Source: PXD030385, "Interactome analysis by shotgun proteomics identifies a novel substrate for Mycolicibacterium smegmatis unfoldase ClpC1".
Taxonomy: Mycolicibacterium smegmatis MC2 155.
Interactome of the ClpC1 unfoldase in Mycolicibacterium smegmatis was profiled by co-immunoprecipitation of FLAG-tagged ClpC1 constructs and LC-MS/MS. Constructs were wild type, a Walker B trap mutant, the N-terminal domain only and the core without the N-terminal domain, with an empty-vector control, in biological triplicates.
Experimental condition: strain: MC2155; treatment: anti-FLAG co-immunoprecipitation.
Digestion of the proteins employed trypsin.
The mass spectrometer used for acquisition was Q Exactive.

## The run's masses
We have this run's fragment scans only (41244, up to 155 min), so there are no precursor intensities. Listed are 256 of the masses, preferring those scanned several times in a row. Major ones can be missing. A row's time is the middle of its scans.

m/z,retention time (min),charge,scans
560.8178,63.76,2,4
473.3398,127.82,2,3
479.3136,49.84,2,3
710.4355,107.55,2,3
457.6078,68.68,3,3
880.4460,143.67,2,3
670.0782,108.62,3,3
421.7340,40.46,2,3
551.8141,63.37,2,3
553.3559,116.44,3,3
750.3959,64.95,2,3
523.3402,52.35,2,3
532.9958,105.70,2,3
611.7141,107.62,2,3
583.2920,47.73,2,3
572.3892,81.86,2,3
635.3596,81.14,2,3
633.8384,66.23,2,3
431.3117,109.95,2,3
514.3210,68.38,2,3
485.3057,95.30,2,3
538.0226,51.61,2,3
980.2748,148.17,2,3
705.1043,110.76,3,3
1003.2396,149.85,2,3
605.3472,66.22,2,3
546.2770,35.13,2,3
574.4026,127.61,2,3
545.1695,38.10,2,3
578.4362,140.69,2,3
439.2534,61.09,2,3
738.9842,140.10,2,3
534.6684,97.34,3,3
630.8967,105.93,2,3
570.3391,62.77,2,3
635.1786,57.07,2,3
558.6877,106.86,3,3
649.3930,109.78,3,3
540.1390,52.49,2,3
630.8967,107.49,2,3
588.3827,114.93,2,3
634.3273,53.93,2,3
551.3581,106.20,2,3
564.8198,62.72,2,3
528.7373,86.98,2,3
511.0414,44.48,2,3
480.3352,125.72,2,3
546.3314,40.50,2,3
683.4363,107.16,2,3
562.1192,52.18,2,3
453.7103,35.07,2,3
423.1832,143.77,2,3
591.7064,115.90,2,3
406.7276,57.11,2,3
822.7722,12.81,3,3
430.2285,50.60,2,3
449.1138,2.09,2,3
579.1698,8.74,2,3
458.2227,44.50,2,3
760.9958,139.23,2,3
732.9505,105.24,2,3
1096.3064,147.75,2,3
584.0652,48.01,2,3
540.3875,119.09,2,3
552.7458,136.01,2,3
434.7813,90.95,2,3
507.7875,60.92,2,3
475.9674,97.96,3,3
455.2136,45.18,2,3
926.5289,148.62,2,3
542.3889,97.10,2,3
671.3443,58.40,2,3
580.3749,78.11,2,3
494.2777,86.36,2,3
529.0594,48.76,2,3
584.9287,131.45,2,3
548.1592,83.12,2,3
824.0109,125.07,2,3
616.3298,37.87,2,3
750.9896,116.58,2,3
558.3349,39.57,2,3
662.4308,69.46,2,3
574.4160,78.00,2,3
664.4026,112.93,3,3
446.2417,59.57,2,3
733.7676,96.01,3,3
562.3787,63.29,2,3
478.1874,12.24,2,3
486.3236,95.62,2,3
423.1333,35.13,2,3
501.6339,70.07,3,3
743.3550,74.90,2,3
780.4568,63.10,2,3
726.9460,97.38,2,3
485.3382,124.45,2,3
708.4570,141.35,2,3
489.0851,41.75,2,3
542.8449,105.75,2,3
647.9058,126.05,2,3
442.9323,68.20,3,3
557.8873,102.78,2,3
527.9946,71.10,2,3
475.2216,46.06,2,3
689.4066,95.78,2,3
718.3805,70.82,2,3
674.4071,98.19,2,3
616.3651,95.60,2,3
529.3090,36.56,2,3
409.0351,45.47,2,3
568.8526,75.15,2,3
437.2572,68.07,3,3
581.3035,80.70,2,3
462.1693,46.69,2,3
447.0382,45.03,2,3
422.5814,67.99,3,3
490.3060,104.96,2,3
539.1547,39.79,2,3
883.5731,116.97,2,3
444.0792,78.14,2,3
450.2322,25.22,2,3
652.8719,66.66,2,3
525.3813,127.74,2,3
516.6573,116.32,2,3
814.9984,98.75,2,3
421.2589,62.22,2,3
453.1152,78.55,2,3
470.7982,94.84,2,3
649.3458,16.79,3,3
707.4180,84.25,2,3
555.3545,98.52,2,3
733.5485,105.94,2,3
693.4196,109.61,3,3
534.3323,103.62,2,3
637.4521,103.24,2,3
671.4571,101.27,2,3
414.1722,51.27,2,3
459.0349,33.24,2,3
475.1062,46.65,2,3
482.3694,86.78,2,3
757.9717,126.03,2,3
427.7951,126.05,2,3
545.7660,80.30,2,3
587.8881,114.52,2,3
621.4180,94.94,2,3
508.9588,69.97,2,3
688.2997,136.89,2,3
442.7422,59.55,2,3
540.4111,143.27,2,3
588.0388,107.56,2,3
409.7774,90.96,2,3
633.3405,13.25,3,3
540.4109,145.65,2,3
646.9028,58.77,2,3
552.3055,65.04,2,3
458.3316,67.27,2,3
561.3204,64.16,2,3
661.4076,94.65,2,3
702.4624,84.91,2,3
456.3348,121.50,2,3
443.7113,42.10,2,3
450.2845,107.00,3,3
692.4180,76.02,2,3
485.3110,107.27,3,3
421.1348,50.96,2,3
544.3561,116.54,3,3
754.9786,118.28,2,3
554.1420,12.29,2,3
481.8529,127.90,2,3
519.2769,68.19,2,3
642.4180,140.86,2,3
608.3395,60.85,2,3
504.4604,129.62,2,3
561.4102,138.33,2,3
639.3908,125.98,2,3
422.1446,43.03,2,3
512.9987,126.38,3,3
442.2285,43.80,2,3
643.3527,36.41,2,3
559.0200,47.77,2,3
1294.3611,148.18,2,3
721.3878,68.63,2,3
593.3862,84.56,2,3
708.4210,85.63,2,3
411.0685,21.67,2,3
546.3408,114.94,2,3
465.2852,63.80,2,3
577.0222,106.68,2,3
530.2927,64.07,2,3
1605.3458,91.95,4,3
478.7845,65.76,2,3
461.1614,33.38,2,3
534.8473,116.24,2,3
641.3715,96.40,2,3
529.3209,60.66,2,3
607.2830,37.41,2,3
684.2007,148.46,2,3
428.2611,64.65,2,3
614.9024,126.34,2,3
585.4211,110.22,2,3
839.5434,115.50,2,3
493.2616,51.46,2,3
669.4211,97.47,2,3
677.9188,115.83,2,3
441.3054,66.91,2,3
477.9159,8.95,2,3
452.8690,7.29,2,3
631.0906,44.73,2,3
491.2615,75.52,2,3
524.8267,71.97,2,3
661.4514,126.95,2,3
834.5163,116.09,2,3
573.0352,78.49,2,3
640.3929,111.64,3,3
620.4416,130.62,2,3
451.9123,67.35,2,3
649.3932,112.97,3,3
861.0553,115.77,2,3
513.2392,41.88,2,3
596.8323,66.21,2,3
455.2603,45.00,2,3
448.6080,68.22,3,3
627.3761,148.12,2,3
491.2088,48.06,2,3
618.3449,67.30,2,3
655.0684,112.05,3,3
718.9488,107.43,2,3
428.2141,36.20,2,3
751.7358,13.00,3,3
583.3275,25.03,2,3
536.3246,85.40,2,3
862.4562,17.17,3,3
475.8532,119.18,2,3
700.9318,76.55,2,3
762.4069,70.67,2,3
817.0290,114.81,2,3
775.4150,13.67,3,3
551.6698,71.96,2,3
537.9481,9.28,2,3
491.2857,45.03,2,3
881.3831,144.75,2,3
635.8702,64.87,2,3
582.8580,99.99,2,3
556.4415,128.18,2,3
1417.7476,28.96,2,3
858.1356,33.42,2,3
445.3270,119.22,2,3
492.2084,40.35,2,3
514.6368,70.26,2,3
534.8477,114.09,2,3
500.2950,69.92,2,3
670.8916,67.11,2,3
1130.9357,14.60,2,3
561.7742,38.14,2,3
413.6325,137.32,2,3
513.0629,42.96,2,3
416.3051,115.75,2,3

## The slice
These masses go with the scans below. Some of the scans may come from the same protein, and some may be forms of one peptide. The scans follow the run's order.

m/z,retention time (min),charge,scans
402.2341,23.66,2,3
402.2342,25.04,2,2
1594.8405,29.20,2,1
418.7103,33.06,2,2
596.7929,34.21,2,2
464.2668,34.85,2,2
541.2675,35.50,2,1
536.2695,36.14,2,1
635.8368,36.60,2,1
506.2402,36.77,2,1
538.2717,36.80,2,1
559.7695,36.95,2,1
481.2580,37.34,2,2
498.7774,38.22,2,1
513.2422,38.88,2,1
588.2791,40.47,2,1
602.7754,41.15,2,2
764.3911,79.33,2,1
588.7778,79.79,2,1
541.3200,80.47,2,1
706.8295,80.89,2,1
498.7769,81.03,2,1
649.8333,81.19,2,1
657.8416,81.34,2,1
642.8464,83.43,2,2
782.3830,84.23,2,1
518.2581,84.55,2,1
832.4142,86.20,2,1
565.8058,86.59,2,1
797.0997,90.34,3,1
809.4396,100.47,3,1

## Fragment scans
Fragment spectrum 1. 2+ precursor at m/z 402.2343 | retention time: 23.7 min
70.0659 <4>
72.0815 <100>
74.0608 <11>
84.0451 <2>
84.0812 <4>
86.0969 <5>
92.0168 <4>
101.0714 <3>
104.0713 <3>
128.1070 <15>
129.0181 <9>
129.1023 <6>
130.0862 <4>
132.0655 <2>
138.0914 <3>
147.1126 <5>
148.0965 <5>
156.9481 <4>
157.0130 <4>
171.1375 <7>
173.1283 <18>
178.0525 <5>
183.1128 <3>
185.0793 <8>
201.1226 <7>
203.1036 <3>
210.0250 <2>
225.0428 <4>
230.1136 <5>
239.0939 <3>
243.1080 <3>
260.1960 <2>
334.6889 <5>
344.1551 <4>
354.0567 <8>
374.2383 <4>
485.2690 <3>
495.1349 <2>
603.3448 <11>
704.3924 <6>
Hits:
1. VTTQNLK, 98%
From: Large ribosomal subunit protein uL3 (rplC, A0QSD1)
Interpreted peaks:
* 72.0815 = immonium V
* 74.0608 = immonium T
* 84.0451 = immonium Q-NH3
* 84.0812 = immonium K-NH3
* 86.0969 = immonium L/I
* 101.0714 = immonium Q
* 129.1023 = y1-H2O
* 130.0862 = y1-NH3
* 147.1126 = y1
* 173.1283 = a2
* 183.1128 = b2-H2O
* 201.1226 = b2
* 203.1036 = internal TT
* 230.1136 = internal TQ
* 243.1080 = internal QN
* 260.1960 = y2
* 344.1551 = internal TQN
* 374.2383 = y3
* 485.2690 = y4-NH3
* 603.3448 = y5
* 704.3924 = y6

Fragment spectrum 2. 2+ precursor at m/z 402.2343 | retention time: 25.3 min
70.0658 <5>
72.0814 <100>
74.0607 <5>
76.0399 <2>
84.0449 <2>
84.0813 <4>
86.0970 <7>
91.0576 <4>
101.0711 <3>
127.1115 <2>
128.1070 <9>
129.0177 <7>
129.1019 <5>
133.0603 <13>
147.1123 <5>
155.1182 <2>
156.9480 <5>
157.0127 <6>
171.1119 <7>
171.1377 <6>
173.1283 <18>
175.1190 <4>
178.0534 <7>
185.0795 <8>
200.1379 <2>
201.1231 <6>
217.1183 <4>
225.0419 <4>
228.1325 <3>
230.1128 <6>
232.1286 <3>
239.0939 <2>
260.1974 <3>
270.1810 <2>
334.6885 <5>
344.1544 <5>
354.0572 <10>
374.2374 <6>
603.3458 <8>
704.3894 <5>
Same precursor as scan 1, but 2 min later. The peaks in common include that scan's b2, y1, y2, y3, y5 and y6.
Hits:
1. VTTQNLK, 95%
From: Large ribosomal subunit protein uL3 (rplC, A0QSD1)
Interpreted peaks:
* 72.0814 = immonium V
* 74.0607 = immonium T
* 84.0449 = immonium Q-NH3
* 84.0813 = immonium K-NH3
* 86.0970 = immonium L/I
* 101.0711 = immonium Q
* 129.1019 = y1-H2O
* 147.1123 = y1
* 173.1283 = a2
* 200.1379 = internal NL-CO
* 201.1231 = b2
* 228.1325 = internal NL
* 230.1128 = internal TQ
* 260.1974 = y2
* 344.1544 = internal TQN
* 374.2374 = y3
* 603.3458 = y5
* 704.3894 = y6

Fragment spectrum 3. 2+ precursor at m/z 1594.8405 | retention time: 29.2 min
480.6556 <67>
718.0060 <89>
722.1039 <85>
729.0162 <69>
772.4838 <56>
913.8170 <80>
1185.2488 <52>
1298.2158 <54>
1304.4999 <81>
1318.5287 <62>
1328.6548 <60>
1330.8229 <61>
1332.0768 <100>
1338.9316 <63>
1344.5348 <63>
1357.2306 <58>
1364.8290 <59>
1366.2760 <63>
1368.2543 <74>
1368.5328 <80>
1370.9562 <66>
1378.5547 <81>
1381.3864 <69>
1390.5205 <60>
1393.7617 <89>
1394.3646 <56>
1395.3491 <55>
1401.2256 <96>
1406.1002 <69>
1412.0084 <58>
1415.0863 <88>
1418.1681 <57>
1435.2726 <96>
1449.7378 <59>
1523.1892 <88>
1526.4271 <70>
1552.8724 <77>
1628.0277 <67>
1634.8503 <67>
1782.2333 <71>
Hits:
1. VVIDETSGN[Deamidated]VRVVEHEALSDETLRLLHR with an M+1 precursor, 35%
2. VVIDETSGNVRVVEHEALSDETLRLLHR with an M+2 precursor, 25%
3. another sequence or form, 40%
From: Leucine--tRNA ligase (leuS, A0R7H5), if the peptide is right
Interpreted peaks (first sequence):
* 1552.8724 = y13

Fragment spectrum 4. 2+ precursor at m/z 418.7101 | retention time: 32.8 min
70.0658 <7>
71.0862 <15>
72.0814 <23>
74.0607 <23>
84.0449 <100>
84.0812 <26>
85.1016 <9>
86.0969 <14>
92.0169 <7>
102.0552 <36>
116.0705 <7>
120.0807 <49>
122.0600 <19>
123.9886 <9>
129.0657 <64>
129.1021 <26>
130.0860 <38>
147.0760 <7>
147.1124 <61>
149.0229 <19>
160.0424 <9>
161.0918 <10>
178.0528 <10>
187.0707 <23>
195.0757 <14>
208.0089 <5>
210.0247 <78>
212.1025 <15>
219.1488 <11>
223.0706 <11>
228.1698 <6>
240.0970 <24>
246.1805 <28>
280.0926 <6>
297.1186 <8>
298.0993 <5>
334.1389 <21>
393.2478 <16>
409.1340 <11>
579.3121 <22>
Hits:
1. EQGEFVK, 98%
From: Translation initiation factor IF-2 (infB, I7FJV9)
Interpreted peaks:
* 72.0814 = immonium V
* 84.0449 = immonium E-H2O
* 84.0812 = immonium K-NH3
* 102.0552 = a1
* 120.0807 = immonium F
* 129.1021 = y1-H2O
* 130.0860 = y1-NH3
* 147.1124 = y1
* 228.1698 = y2-H2O
* 240.0970 = b2-H2O
* 246.1805 = y2
* 297.1186 = b3-H2O
* 298.0993 = b3-NH3
* 334.1389 = internal GEF
* 393.2478 = y3
* 579.3121 = y5

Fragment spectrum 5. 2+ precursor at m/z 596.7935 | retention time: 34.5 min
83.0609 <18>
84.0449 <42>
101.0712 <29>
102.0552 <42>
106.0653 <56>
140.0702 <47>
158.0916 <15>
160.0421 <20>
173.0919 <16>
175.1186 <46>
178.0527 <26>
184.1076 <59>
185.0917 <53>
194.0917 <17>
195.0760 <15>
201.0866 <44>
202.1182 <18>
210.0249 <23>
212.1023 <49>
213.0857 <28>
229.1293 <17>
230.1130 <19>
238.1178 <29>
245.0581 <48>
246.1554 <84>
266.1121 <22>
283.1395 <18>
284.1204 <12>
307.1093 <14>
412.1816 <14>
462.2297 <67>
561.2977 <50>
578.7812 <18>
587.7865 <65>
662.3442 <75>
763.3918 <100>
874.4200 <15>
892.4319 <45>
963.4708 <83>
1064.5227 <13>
Hits:
1. QTAETTVSEAR, 99%
From: Cell wall synthesis protein Wag31 (wag31, A0R006)
Interpreted peaks:
* 84.0449 = immonium E-H2O
* 101.0712 = a1
* 102.0552 = immonium E
* 158.0916 = y1-NH3
* 173.0919 = internal TA
* 175.1186 = y1
* 201.0866 = internal AE
* 202.1182 = a2
* 212.1023 = b2-H2O
* 213.0857 = b2-NH3
* 229.1293 = y2-NH3
* 230.1130 = b2
* 246.1554 = y2
* 283.1395 = b3-H2O
* 284.1204 = b3-NH3
* 412.1816 = b4-H2O
* 462.2297 = y4
* 561.2977 = y5
* 587.7865 = p-H2O++
* 662.3442 = y6
* 763.3918 = y7
* 874.4200 = y8-H2O
* 892.4319 = y8
* 963.4708 = y9
* 1064.5227 = y10

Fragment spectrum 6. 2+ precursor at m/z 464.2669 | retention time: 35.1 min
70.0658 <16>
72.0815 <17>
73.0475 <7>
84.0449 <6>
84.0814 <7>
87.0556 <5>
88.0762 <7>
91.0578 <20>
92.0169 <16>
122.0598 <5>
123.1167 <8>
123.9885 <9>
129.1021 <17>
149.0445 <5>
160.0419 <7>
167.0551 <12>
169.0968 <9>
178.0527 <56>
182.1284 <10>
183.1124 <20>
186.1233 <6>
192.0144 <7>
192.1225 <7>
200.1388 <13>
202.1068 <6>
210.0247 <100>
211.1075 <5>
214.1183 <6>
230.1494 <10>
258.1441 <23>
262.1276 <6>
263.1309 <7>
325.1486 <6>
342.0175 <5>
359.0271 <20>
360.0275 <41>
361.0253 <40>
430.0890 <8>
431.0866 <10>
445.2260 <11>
Hits:
1. QVNVTKPAA, 60%
2. another sequence or form, 40%
From: Lipoarabinomannan carrier protein LprG (lprG, A0QWU8), if the peptide is right
Interpreted peaks:
* 70.0658 = immonium P
* 72.0815 = immonium V
* 84.0449 = immonium Q-NH3
* 84.0814 = immonium K-NH3
* 87.0556 = immonium N
* 200.1388 = a2
* 211.1075 = b2-NH3
* 258.1441 = y3
* 325.1486 = b3-NH3

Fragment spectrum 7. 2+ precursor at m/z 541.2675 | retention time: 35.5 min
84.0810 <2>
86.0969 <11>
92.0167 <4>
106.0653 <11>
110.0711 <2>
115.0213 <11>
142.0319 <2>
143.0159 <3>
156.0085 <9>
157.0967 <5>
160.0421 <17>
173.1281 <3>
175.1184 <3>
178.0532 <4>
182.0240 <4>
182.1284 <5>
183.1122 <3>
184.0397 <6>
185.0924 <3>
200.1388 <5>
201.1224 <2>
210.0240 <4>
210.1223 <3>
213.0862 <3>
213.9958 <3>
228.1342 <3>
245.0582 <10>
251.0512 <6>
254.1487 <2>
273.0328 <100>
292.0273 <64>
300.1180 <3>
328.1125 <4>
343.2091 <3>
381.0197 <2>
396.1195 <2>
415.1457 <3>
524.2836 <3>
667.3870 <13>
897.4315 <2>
Hits:
1. SPDDPVQPAR, 90%
From: D-amino acid dehydrogenase (MSMEI_6126, I7GFL7)
Interpreted peaks:
* 157.0967 = a2
* 175.1184 = y1
* 185.0924 = b2
* 300.1180 = b3
* 343.2091 = y3
* 415.1457 = b4
* 667.3870 = y6
* 897.4315 = y8

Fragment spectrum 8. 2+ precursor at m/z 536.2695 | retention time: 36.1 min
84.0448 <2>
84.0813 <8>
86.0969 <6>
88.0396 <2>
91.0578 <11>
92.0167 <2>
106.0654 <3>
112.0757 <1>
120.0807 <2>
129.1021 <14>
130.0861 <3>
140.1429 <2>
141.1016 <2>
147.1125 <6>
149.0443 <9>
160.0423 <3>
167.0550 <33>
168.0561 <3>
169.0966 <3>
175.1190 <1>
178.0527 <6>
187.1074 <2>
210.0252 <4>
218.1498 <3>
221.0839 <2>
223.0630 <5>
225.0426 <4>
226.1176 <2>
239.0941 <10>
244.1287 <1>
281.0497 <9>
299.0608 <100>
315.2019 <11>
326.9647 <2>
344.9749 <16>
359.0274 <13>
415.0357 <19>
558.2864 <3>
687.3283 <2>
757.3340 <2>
Hits:
1. [Formyl]-IDKEGADPAK, 40%
2. another sequence or form, 60%
From: Translation initiation factor IF-2 (infB, I7FJV9), if the peptide is right
Interpreted peaks:
* 84.0448 = immonium E-H2O
* 84.0813 = immonium K-NH3
* 86.0969 = immonium L/I
* 88.0396 = immonium D
* 129.1021 = y1-H2O
* 130.0861 = y1-NH3
* 147.1125 = y1
* 218.1498 = y2
* 315.2019 = y3
* 558.2864 = y6
* 687.3283 = y7
* 757.3340 = b7

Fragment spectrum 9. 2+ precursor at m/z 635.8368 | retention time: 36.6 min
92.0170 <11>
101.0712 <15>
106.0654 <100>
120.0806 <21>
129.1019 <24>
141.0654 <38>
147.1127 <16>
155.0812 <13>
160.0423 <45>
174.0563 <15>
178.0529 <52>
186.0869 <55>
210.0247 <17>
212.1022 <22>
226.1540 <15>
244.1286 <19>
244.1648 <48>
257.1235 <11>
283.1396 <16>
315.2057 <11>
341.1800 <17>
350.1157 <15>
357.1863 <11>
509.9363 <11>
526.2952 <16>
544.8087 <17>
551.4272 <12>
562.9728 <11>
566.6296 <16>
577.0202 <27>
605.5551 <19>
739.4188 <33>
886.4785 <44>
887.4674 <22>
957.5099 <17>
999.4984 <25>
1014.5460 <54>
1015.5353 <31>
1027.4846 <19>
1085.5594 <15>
Hits:
1. GGAAGAFGRPGGAPK, 99%
From: Translation initiation factor IF-2 (infB, I7FJV9)
Interpreted peaks:
* 120.0806 = immonium F
* 129.1019 = y1-H2O
* 147.1127 = y1
* 186.0869 = b3
* 212.1022 = internal PGG
* 226.1540 = y2-H2O
* 244.1648 = y2
* 257.1235 = b4
* 283.1396 = internal PGGA
* 315.2057 = y3
* 526.2952 = y6
* 739.4188 = y8
* 886.4785 = y9
* 1014.5460 = y11

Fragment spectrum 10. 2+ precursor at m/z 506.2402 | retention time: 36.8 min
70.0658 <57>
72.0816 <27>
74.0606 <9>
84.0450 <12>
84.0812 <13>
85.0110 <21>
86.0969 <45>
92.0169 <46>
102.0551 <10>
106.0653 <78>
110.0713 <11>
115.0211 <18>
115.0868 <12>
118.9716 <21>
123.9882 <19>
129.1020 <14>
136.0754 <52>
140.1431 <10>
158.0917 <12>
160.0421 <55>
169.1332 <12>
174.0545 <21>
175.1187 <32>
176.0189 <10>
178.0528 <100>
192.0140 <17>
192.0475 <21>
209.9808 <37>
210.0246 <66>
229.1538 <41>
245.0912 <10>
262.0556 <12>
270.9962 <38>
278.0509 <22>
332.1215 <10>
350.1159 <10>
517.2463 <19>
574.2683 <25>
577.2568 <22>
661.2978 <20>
Hits:
1. YGTLSEGER, 90%
From: ABC-type molybdenum transport system, ATPase component (MSMEG_1046, A0QRA5)
Interpreted peaks:
* 74.0606 = immonium T
* 84.0450 = immonium E-H2O
* 86.0969 = immonium L/I
* 102.0551 = immonium E
* 136.0754 = immonium Y
* 158.0917 = y1-NH3
* 175.1187 = y1
* 577.2568 = y5

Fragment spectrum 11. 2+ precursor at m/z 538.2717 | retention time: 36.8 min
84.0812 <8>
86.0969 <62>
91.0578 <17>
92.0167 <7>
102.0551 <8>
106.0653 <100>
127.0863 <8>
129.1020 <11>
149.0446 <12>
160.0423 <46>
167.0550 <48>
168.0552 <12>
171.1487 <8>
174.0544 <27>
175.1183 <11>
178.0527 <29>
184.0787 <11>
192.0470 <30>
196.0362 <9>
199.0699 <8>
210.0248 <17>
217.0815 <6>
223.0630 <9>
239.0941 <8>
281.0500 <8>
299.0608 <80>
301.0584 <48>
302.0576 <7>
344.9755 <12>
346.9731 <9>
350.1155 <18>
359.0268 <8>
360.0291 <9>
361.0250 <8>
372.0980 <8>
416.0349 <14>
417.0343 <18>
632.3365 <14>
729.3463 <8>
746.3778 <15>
Hits:
1. ESINGTEAVR, 90%
From: Lipoarabinomannan carrier protein LprG (lprG, A0QWU8)
Interpreted peaks:
* 86.0969 = immonium L/I
* 102.0551 = a1
* 175.1183 = y1
* 199.0699 = b2-H2O
* 217.0815 = b2
* 632.3365 = y6
* 729.3463 = y7-NH3
* 746.3778 = y7

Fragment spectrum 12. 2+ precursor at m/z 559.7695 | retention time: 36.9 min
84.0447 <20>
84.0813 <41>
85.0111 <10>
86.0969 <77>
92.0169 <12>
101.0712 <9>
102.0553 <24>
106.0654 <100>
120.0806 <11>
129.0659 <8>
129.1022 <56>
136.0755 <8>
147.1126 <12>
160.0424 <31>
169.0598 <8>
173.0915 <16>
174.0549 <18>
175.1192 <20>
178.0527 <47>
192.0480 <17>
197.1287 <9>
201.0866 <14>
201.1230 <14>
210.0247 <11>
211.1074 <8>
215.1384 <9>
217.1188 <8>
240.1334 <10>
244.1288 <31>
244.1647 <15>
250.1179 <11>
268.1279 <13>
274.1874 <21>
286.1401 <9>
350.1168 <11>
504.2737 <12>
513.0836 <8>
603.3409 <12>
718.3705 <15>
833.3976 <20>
Hits:
1. [Formyl]-EKDDVTEVR, 70%
2. EK[Formyl]DDVTEVR, 10%
3. another sequence or form, 20%
From: Translation initiation factor IF-2 (infB, I7FJV9), if the peptide is right
Interpreted peaks (first sequence):
* 84.0447 = immonium E-H2O
* 84.0813 = immonium K-NH3
* 102.0553 = immonium E
* 175.1192 = y1
* 244.1288 = y4-NH3++
* 268.1279 = b2-H2O
* 274.1874 = y2
* 286.1401 = b2
* 504.2737 = y4
* 603.3409 = y5
* 718.3705 = y6
* 833.3976 = y7

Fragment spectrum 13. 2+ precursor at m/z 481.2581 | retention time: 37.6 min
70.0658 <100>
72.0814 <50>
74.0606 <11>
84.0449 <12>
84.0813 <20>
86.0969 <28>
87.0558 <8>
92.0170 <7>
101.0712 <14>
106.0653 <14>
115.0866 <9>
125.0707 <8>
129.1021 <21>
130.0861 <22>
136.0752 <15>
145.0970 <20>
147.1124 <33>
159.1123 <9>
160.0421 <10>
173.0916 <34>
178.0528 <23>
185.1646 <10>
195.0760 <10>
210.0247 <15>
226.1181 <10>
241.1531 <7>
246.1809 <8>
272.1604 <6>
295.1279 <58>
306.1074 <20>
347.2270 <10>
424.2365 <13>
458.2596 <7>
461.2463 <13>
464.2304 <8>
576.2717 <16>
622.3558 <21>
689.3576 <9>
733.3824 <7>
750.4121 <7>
Hits:
1. NPQFQTVK, 99%
From: Extracellular solute-binding protein, family protein 5, putative (MSMEG_0643, A0QQ65)
Interpreted peaks:
* 70.0658 = immonium P
* 72.0814 = immonium V
* 74.0606 = immonium T
* 84.0449 = immonium Q-NH3
* 84.0813 = immonium K-NH3
* 87.0558 = a1
* 101.0712 = immonium Q
* 129.1021 = y1-H2O
* 130.0861 = y1-NH3
* 147.1124 = y1
* 195.0760 = b2-NH3
* 226.1181 = internal PQ
* 246.1809 = y2
* 347.2270 = y3
* 424.2365 = y7++
* 458.2596 = y4-NH3
* 622.3558 = y5
* 733.3824 = y6-NH3
* 750.4121 = y6

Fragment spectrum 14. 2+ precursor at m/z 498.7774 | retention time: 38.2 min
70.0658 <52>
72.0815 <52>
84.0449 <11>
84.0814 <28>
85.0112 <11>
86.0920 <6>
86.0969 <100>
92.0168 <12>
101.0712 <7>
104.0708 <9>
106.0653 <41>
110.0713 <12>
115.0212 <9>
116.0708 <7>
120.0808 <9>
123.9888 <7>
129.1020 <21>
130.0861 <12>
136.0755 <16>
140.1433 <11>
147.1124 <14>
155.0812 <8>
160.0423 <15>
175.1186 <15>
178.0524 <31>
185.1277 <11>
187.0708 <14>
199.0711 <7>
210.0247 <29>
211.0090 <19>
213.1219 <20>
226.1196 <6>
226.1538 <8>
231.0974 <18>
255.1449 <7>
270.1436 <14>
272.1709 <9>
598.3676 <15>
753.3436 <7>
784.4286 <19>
Hits:
1. [Formyl]-AIGETPKPR, 80%
2. another sequence or form, 20%
From: 5-oxoprolinase (ATP-hydrolyzing) (MSMEI_3879, I7G417), if the peptide is right
Interpreted peaks:
* 70.0658 = immonium P
* 84.0449 = immonium E-H2O
* 84.0814 = immonium K-NH3
* 86.0969 = immonium L/I
* 175.1186 = y1
* 185.1277 = a2
* 213.1219 = b2
* 255.1449 = y2-NH3
* 270.1436 = b3
* 272.1709 = y2
* 598.3676 = y5
* 784.4286 = y7

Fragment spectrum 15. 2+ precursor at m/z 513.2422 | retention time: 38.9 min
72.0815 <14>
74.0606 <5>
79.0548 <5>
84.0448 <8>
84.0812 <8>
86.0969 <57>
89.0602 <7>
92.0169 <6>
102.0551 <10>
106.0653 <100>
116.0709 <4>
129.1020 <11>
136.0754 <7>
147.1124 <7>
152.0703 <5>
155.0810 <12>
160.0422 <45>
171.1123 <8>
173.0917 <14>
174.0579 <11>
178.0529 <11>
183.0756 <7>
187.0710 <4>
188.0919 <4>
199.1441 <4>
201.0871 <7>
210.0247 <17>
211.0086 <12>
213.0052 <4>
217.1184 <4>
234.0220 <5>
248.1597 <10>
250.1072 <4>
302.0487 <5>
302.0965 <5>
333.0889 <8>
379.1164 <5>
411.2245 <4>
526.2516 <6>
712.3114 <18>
Hits:
1. EALGEDYTK, 99%
From: Ribosomal RNA small subunit methyltransferase A (ksgA, A0R3D9)
Interpreted peaks:
* 74.0606 = immonium T
* 84.0448 = immonium E-H2O
* 84.0812 = immonium K-NH3
* 86.0969 = immonium L/I
* 102.0551 = a1
* 129.1020 = y1-H2O
* 136.0754 = immonium Y
* 147.1124 = y1
* 173.0917 = a2
* 183.0756 = b2-H2O
* 201.0871 = b2
* 248.1597 = y2
* 302.0965 = internal GED
* 411.2245 = y3
* 526.2516 = y4
* 712.3114 = y6

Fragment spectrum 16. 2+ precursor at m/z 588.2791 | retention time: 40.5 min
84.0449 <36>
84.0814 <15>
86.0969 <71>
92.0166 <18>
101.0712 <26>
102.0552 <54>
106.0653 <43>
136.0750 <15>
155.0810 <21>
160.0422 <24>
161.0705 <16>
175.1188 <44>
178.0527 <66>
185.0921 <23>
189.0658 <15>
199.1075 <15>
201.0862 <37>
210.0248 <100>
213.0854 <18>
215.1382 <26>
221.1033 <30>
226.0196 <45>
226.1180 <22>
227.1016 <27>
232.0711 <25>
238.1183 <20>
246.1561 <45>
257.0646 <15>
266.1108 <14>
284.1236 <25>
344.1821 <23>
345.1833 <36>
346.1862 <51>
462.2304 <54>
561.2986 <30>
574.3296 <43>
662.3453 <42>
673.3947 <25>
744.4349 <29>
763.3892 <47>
Against scan 5, this peptide measures about 17.03 Da lighter. Recurring here: scan 5's y1, y2, y4, y5, y6 and y7. Moved by the same mass: that scan's b2 to 213.0854.
Hits:
1. [Gln->pyro-Glu]-QTAETTVSEAR, 99%
From: Cell wall synthesis protein Wag31 (wag31, A0R006)
Interpreted peaks:
* 84.0449 = a1
* 101.0712 = immonium Q
* 102.0552 = immonium E
* 175.1188 = y1
* 185.0921 = a2
* 213.0854 = b2
* 246.1561 = y2
* 266.1108 = b3-H2O
* 284.1236 = b3
* 462.2304 = y4
* 561.2986 = y5
* 662.3453 = y6
* 763.3892 = y7

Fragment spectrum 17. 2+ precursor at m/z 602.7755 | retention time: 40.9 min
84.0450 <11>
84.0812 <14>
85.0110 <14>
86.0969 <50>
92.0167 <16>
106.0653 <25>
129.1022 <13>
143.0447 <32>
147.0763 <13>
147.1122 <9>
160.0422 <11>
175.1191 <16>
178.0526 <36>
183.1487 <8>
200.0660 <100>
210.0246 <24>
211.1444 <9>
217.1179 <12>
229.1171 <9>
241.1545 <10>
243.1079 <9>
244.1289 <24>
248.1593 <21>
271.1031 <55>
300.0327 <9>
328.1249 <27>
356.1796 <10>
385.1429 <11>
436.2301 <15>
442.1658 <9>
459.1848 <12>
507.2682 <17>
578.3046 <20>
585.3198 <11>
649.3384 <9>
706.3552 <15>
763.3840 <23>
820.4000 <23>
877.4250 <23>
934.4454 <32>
Hits:
1. [Formyl]-GGGAGGGGGAAAGGFR, 90%
From: Translation initiation factor IF-2 (infB, I7FJV9)
Interpreted peaks:
* 143.0447 = b2
* 175.1191 = y1
* 200.0660 = b3
* 243.1079 = a4
* 271.1031 = b4
* 328.1249 = b5
* 385.1429 = b6
* 436.2301 = y4
* 442.1658 = b7
* 507.2682 = y5
* 578.3046 = y6
* 649.3384 = y7
* 706.3552 = y8
* 763.3840 = y9
* 820.4000 = y10
* 877.4250 = y11
* 934.4454 = y12

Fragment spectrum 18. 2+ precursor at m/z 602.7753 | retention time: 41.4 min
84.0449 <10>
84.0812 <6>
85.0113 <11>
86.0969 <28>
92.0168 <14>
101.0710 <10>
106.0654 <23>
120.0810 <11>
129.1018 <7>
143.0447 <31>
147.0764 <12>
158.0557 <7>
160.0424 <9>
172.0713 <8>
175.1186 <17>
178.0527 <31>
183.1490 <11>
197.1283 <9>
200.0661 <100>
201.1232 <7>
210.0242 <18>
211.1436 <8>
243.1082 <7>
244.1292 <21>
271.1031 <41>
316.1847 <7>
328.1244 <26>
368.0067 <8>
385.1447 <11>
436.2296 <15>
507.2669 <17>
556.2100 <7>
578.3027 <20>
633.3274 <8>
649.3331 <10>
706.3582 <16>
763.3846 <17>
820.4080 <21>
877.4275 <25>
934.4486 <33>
Same precursor as scan 17. Recurring here: that scan's y4, y5, y6, y8, y9, y10, y11 and y12.
Hits:
1. [Formyl]-GGGAGGGGGAAAGGFR, 90%
From: Translation initiation factor IF-2 (infB, I7FJV9)
Interpreted peaks:
* 120.0810 = immonium F
* 143.0447 = b2
* 172.0713 = a3
* 175.1186 = y1
* 200.0661 = b3
* 243.1082 = a4
* 271.1031 = b4
* 328.1244 = b5
* 385.1447 = b6
* 436.2296 = y4
* 507.2669 = y5
* 556.2100 = b9
* 578.3027 = y6
* 706.3582 = y8
* 763.3846 = y9
* 820.4080 = y10
* 877.4275 = y11
* 934.4486 = y12

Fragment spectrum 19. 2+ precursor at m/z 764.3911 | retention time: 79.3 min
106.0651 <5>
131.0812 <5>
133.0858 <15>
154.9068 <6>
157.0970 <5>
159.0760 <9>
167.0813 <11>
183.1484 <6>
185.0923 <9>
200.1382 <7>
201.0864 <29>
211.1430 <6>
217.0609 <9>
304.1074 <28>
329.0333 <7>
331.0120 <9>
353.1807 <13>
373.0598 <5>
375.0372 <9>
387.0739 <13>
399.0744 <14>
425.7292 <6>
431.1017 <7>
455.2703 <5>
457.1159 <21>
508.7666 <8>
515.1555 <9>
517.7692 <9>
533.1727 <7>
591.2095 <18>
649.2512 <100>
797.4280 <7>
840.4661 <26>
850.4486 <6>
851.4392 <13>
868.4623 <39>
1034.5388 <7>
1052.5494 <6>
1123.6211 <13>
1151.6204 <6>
Hits:
1. QVARPSASAPSVSAEA, 90%
From: Ribosomal RNA small subunit methyltransferase A (ksgA, A0R3D9)
Interpreted peaks:
* 200.1382 = a2
* 201.0864 = y2-H2O
* 425.7292 = b9-H2O++
* 455.2703 = b4
* 517.7692 = b11-H2O++
* 797.4280 = b8
* 840.4661 = a9
* 850.4486 = b9-H2O
* 851.4392 = b9-NH3
* 868.4623 = b9
* 1034.5388 = b11-H2O
* 1052.5494 = b11
* 1123.6211 = a12
* 1151.6204 = b12

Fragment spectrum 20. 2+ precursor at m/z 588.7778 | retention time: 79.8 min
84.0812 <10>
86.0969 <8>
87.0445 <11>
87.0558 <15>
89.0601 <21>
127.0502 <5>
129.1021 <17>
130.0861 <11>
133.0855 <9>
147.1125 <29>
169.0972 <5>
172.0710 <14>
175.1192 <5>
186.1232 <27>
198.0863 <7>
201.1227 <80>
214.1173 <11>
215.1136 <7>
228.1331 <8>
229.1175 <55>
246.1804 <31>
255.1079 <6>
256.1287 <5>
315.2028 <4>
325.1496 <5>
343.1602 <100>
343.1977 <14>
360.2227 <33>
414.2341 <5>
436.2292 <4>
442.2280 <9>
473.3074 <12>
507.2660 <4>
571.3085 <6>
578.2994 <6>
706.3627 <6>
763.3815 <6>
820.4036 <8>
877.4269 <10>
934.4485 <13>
Against scan 18, the neutral mass is about 28.00 Da lighter. The peaks in common include that scan's y4, y5, y6, y8, y9, y10, y11 and y12. Moved by the same mass: scan 18's b3 to 172.0710.
Hits:
1. GGGAGGGGGAAAGGFR, 90%
From: Translation initiation factor IF-2 (infB, I7FJV9)
Interpreted peaks:
* 87.0558 = a2
* 172.0710 = b3
* 175.1192 = y1
* 436.2292 = y4
* 507.2660 = y5
* 578.2994 = y6
* 706.3627 = y8
* 763.3815 = y9
* 820.4036 = y10
* 877.4269 = y11
* 934.4485 = y12

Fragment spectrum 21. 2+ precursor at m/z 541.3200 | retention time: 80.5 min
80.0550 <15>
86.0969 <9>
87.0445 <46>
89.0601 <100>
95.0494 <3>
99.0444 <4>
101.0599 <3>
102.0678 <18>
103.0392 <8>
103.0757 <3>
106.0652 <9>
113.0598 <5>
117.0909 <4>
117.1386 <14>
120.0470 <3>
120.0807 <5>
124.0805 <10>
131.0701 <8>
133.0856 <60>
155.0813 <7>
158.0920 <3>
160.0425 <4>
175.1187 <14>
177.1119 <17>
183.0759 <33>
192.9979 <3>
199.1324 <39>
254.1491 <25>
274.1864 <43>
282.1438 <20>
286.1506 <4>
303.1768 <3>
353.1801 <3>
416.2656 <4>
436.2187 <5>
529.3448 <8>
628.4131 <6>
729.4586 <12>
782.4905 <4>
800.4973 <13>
Hits:
1. [Formyl]-GPVATVLIQR, 85%
2. another sequence or form, 15%
From: Translation initiation factor IF-2 (infB, I7FJV9)
Interpreted peaks:
* 86.0969 = immonium L/I
* 155.0813 = a2
* 158.0920 = y1-NH3
* 175.1187 = y1
* 183.0759 = b2
* 254.1491 = a3
* 282.1438 = b3
* 286.1506 = y2-NH3
* 303.1768 = y2
* 353.1801 = b4
* 436.2187 = b5-H2O
* 529.3448 = y4
* 628.4131 = y5
* 729.4586 = y6
* 782.4905 = y7-H2O
* 800.4973 = y7

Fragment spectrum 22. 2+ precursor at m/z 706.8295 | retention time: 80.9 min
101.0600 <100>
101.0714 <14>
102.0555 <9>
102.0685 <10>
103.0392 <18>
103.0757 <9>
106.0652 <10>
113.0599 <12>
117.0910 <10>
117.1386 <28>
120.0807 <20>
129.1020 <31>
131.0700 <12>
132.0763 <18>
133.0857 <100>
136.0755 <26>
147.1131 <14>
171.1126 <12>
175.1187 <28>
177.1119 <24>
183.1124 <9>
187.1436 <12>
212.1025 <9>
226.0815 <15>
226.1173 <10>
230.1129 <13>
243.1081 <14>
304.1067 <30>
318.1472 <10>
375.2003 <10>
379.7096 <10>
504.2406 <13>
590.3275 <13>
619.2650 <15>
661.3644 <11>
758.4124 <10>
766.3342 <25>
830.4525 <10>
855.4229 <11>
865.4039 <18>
Hits:
1. LGM[Oxidation]TQVFDENNK with an M+1 precursor, 99%
From: Large ribosomal subunit protein uL3 (rplC, A0QSD1)
Interpreted peaks:
* 101.0714 = immonium Q
* 102.0555 = immonium E
* 120.0807 = immonium F
* 129.1020 = y1-H2O
* 147.1131 = y1
* 171.1126 = b2
* 318.1472 = b3
* 375.2003 = y3
* 504.2406 = y4
* 619.2650 = y5
* 766.3342 = y6
* 865.4039 = y7

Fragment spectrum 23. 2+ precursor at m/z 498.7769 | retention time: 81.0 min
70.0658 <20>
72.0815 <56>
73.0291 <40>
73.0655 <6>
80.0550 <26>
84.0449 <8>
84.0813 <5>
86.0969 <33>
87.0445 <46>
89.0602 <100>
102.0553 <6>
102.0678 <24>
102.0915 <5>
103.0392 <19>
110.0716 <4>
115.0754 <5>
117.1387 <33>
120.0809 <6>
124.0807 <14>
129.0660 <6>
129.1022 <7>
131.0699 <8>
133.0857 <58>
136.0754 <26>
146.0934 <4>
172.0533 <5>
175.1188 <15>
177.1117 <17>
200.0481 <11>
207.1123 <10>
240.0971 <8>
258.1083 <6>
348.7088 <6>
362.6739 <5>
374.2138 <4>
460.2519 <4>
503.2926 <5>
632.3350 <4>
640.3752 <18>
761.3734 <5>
Hits:
1. EQVPLASPR, 35%
2. another sequence or form, 65%
From: D-amino acid dehydrogenase (MSMEI_6126, I7GFL7), if the peptide is right
Interpreted peaks:
* 70.0658 = immonium P
* 72.0815 = immonium V
* 84.0449 = immonium E-H2O
* 86.0969 = immonium L/I
* 102.0553 = a1
* 175.1188 = y1
* 207.1123 = y4-NH3++
* 240.0971 = b2-H2O
* 258.1083 = b2
* 640.3752 = y6

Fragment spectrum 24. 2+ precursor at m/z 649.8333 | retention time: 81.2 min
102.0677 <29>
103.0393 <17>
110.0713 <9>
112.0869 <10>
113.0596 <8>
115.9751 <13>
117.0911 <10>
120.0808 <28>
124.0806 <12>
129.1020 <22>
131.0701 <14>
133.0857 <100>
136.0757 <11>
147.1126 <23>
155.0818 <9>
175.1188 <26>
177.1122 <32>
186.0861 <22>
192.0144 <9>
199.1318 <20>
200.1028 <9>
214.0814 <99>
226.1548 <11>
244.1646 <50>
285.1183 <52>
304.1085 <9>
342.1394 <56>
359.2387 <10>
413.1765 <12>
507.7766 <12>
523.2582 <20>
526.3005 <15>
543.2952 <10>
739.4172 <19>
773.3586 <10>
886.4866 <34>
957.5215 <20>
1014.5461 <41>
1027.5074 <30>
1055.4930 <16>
Compared with scan 9, this peptide measures about 27.99 Da heavier. Recurring here: scan 9's y1, y2, y6, y8, y9 and y11. Moved by the same mass: scan 9's b3 to 214.0814, b4 to 285.1183.
Hits:
1. [Formyl]-GGAAGAFGRPGGAPK, 90%
From: Translation initiation factor IF-2 (infB, I7FJV9)
Interpreted peaks:
* 112.0869 = immonium R-NH3
* 120.0808 = immonium F
* 129.1020 = y1-H2O
* 147.1126 = y1
* 155.0818 = internal PG
* 186.0861 = a3
* 200.1028 = internal GAA
* 214.0814 = b3
* 226.1548 = y2-H2O
* 244.1646 = y2
* 285.1183 = b4
* 342.1394 = b5
* 413.1765 = b6
* 507.7766 = y11++
* 526.3005 = y6
* 543.2952 = y12++
* 739.4172 = y8
* 773.3586 = b9
* 886.4866 = y9
* 957.5215 = y10
* 1014.5461 = y11
* 1027.5074 = a13
* 1055.4930 = b13

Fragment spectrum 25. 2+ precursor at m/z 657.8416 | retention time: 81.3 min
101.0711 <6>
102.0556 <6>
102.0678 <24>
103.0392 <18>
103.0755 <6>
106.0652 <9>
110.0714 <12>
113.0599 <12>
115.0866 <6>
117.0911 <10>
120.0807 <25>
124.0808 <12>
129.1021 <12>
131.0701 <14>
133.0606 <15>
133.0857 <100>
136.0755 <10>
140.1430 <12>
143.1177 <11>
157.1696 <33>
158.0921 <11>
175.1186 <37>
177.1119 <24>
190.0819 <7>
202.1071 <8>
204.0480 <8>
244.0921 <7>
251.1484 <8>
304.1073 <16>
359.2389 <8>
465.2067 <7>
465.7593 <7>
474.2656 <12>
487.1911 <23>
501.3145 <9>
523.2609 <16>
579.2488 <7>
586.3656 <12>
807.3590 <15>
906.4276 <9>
Hits:
1. [Formyl]-GAIDREQSAAIR, 35%
2. another sequence or form, 65%
From: Nucleoid-associated protein Lsr2 (lsr2, I7GA06), if the peptide is right
Interpreted peaks:
* 101.0711 = immonium Q
* 102.0556 = immonium E
* 158.0921 = y1-NH3
* 175.1186 = y1
* 359.2389 = y3
* 465.7593 = y8++
* 523.2609 = b5-H2O

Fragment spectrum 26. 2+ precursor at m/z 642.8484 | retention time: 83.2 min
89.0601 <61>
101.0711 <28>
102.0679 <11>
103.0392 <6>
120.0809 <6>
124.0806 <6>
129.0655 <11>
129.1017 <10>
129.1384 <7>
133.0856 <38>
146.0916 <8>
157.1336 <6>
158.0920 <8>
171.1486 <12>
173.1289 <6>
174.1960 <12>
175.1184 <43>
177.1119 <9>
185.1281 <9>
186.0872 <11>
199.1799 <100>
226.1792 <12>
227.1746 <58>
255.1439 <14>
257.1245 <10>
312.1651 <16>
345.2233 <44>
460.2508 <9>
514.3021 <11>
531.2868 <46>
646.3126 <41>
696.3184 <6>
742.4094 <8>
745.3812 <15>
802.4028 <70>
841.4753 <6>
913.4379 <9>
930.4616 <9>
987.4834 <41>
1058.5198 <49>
Hits:
1. LLAGQGVDADAVR, 99%
From: ATP-dependent protease ATP-binding subunit ClpC2 (MSMEI_2723, I7G7G0)
Interpreted peaks:
* 101.0711 = immonium Q
* 129.0655 = internal AG
* 157.1336 = internal LA-CO
* 158.0920 = y1-NH3
* 175.1184 = y1
* 185.1281 = internal LA
* 186.0872 = internal GQ
* 199.1799 = a2
* 227.1746 = b2
* 257.1245 = internal AGQ
* 345.2233 = y3
* 460.2508 = y4
* 531.2868 = y5
* 646.3126 = y6
* 745.3812 = y7
* 802.4028 = y8
* 913.4379 = y9-NH3
* 930.4616 = y9
* 987.4834 = y10
* 1058.5198 = y11

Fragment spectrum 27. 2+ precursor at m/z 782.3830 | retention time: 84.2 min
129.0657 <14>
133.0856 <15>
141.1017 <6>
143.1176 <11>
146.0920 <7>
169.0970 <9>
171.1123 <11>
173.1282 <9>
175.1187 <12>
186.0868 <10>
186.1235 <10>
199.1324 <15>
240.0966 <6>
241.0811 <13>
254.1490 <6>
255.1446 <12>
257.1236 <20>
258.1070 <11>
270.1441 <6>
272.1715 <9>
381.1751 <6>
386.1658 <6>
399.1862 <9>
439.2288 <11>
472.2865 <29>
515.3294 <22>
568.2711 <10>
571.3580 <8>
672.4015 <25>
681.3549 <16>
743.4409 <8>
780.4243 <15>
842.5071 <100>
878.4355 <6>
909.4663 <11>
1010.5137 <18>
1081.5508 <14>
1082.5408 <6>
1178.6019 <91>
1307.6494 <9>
Hits:
1. AGQEPATEVLEYTR, 99%
From: GntR-family transcriptional regulator (MSMEI_4541, I7FHZ3)
Interpreted peaks:
* 129.0657 = b2
* 141.1017 = internal PA-CO
* 169.0970 = internal PA
* 175.1187 = y1
* 186.0868 = internal GQ
* 240.0966 = b3-NH3
* 257.1236 = b3
* 258.1070 = internal QE
* 270.1441 = internal PAT
* 386.1658 = b4
* 399.1862 = internal EPAT
* 439.2288 = y3
* 568.2711 = y4
* 681.3549 = y5
* 780.4243 = y6
* 909.4663 = y7
* 1010.5137 = y8
* 1081.5508 = y9
* 1178.6019 = y10
* 1307.6494 = y11

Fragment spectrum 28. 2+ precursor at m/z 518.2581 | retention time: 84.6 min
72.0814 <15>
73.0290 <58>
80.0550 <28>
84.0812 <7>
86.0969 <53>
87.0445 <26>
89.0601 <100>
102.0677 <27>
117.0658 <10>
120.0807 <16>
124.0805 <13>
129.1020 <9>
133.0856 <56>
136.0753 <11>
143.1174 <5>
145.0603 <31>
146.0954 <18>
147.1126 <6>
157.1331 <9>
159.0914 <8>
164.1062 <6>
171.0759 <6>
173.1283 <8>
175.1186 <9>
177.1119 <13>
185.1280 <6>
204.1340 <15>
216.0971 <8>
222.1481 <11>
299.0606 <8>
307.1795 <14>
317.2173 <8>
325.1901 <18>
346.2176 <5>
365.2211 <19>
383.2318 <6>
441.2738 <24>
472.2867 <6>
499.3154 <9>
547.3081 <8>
Hits:
1. SGASWTEIGK, 99%
From: ATP-dependent protease ATP-binding subunit ClpC2 (MSMEI_2723, I7G7G0)
Interpreted peaks:
* 84.0812 = immonium K-NH3
* 86.0969 = immonium L/I
* 117.0658 = a2
* 129.1020 = y1-H2O
* 145.0603 = b2
* 147.1126 = y1
* 159.0914 = immonium W
* 204.1340 = y2
* 216.0971 = b3
* 317.2173 = y3
* 547.3081 = y5

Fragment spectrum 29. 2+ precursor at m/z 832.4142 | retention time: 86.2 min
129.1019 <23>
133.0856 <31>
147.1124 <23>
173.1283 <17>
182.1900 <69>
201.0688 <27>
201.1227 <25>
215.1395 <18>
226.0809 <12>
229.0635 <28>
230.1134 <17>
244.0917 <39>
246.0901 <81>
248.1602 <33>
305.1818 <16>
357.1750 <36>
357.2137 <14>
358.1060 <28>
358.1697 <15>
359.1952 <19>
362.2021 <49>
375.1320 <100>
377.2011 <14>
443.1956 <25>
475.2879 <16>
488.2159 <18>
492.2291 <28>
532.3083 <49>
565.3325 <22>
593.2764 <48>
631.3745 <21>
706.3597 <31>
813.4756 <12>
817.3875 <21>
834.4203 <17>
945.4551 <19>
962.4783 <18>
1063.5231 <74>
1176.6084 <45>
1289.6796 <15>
Hits:
1. MNELLTQQLTDETK, 99%
From: Extracellular solute-binding protein, family protein 5, putative (MSMEG_0643, A0QQ65)
Interpreted peaks:
* 129.1019 = y1-H2O
* 147.1124 = y1
* 215.1395 = internal LT
* 226.0809 = internal NE-H2O
* 229.0635 = b2-NH3
* 230.1134 = internal TQ
* 244.0917 = internal NE
* 246.0901 = b2
* 248.1602 = y2
* 357.1750 = internal NEL
* 358.1060 = b3-NH3
* 358.1697 = internal TQQ
* 359.1952 = y3-H2O
* 375.1320 = b3
* 377.2011 = y3
* 488.2159 = b4
* 492.2291 = y4
* 593.2764 = y5
* 706.3597 = y6
* 817.3875 = y7-NH3
* 834.4203 = y7
* 945.4551 = y8-NH3
* 962.4783 = y8
* 1063.5231 = y9
* 1176.6084 = y10

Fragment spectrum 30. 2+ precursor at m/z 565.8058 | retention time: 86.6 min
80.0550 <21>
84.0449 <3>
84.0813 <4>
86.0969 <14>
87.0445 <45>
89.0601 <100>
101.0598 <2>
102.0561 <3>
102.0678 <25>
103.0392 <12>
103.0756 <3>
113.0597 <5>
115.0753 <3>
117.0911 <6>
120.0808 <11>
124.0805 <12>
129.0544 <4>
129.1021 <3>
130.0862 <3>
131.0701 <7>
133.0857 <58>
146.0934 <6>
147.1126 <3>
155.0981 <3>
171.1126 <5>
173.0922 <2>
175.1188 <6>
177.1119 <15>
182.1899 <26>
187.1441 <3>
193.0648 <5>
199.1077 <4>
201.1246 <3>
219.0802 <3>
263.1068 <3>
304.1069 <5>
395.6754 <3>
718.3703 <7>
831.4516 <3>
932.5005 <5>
Hits:
1. TPTLSVELDR, 90%
From: GntR-family transcriptional regulator (MSMEI_4541, I7FHZ3)
Interpreted peaks:
* 84.0449 = immonium E-H2O
* 86.0969 = immonium L/I
* 102.0561 = immonium E
* 171.1126 = a2
* 175.1188 = y1
* 199.1077 = b2
* 718.3703 = y6
* 831.4516 = y7
* 932.5005 = y8

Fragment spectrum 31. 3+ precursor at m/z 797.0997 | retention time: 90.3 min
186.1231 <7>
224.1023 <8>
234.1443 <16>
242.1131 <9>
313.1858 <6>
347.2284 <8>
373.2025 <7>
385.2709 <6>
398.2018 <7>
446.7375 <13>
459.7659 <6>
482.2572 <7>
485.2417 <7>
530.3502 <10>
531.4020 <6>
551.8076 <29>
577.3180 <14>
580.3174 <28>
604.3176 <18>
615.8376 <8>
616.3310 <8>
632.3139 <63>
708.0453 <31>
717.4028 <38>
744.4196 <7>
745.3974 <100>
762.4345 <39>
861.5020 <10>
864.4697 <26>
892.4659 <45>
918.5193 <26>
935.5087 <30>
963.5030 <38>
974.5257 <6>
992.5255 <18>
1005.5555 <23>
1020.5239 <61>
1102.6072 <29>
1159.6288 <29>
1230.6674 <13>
Hits: not identified

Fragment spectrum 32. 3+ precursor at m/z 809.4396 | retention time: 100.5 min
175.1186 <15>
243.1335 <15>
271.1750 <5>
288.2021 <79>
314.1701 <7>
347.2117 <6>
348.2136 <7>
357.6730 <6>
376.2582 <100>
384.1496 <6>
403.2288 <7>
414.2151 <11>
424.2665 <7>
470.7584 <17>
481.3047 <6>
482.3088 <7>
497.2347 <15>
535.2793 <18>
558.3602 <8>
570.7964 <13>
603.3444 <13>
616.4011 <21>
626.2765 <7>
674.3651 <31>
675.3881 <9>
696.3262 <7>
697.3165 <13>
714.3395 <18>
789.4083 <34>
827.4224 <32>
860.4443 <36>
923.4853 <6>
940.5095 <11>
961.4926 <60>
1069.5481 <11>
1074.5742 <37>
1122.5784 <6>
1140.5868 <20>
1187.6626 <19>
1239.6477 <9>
Hits:
1. QGTNIEALLEAVILTADASLDLR, 99%
From: Translation initiation factor IF-2 (infB, I7FJV9)
Interpreted peaks:
* 175.1186 = y1
* 243.1335 = internal IE
* 271.1750 = y2-NH3
* 288.2021 = y2
* 314.1701 = internal IEA
* 384.1496 = b4-NH3
* 403.2288 = y3
* 497.2347 = b5-NH3
* 603.3444 = y5
* 626.2765 = b6-NH3
* 696.3262 = b7-H2O
* 697.3165 = b7-NH3
* 714.3395 = b7
* 789.4083 = y7
* 827.4224 = b8
* 860.4443 = y8
* 923.4853 = b9-NH3
* 940.5095 = b9
* 961.4926 = y9
* 1069.5481 = b10
* 1074.5742 = y10
* 1122.5784 = b11-H2O
* 1140.5868 = b11
* 1187.6626 = y11
* 1239.6477 = b12

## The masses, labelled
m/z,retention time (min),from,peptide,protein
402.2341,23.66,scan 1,VTTQNLK,rplC
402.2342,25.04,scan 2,VTTQNLK,rplC
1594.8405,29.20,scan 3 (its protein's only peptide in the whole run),VVIDETSGN[Deamidated]VRVVEHEALSDETLRLLHR with an M+1 precursor (only a guess),"leuS, if the peptide is right (rests on one peptide)"
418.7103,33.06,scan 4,EQGEFVK,infB
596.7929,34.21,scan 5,QTAETTVSEAR,wag31
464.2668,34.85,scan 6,QVNVTKPAA (uncertain),"lprG, if the peptide is right"
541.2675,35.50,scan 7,SPDDPVQPAR,D-amino acid dehydrogenase (I7GFL7)
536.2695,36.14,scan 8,[Formyl]-IDKEGADPAK (only a guess),"infB, if the peptide is right"
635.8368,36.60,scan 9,GGAAGAFGRPGGAPK,infB
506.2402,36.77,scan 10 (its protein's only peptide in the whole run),YGTLSEGER,"ABC-type molybdenum transport system, ATPase component (A0QRA5) (rests on one peptide)"
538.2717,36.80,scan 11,ESINGTEAVR,lprG
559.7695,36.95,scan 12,[Formyl]-EKDDVTEVR (uncertain),"infB, if the peptide is right"
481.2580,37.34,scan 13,NPQFQTVK,"Extracellular solute-binding protein, family protein 5, putative (A0QQ65)"
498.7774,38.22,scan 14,[Formyl]-AIGETPKPR (uncertain),"5-oxoprolinase (ATP-hydrolyzing) (I7G417), if the peptide is right"
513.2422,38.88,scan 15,EALGEDYTK,ksgA
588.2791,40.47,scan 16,[Gln->pyro-Glu]-QTAETTVSEAR,wag31
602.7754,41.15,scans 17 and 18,[Formyl]-GGGAGGGGGAAAGGFR,infB
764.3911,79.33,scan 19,QVARPSASAPSVSAEA,ksgA
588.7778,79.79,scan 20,GGGAGGGGGAAAGGFR,infB
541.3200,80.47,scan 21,[Formyl]-GPVATVLIQR,infB
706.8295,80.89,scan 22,LGM[Oxidation]TQVFDENNK with an M+1 precursor,rplC
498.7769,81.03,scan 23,EQVPLASPR (only a guess),"D-amino acid dehydrogenase (I7GFL7), if the peptide is right"
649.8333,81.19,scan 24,[Formyl]-GGAAGAFGRPGGAPK,infB
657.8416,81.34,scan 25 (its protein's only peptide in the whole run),[Formyl]-GAIDREQSAAIR (only a guess),"lsr2, if the peptide is right (rests on one peptide)"
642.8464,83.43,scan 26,LLAGQGVDADAVR,ATP-dependent protease ATP-binding subunit ClpC2 (I7G7G0)
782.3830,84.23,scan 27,AGQEPATEVLEYTR,GntR-family transcriptional regulator (I7FHZ3)
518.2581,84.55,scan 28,SGASWTEIGK,ATP-dependent protease ATP-binding subunit ClpC2 (I7G7G0)
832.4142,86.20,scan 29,MNELLTQQLTDETK,"Extracellular solute-binding protein, family protein 5, putative (A0QQ65)"
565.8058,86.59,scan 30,TPTLSVELDR,GntR-family transcriptional regulator (I7FHZ3)
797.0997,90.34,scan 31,no label,-
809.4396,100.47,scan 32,QGTNIEALLEAVILTADASLDLR,infB

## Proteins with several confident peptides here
- Scans 1, 2 and 22: 2 peptides of Large ribosomal subunit protein uL3 (rplC, A0QSD1). These scans cover residues 11-22 and 175-181 of its 217 residues.
- Scans 4, 9, 17, 18, 20, 21, 24 and 32: 5 peptides of Translation initiation factor IF-2 (infB, I7FJV9). These scans cover residues 27-33, 266-281, 295-309, 582-604 and 625-634 of its 934 residues. Scans 8 and 12 may belong here too.
- Scans 13 and 29: 2 peptides of Extracellular solute-binding protein, family protein 5, putative (MSMEG_0643, A0QQ65). These scans cover residues 235-242 and 485-498 of its 551 residues.
- Scans 15 and 19: 2 peptides of Ribosomal RNA small subunit methyltransferase A (ksgA, A0R3D9). These scans cover residues 273-297 of its 297 residues.
- Scans 26 and 28: 2 peptides of ATP-dependent protease ATP-binding subunit ClpC2 (MSMEI_2723, I7G7G0). These scans cover residues 59-68 and 145-157 of its 244 residues.
- Scans 27 and 30: 2 peptides of GntR-family transcriptional regulator (MSMEI_4541, I7FHZ3). These scans cover residues 2-11 and 101-114 of its 245 residues.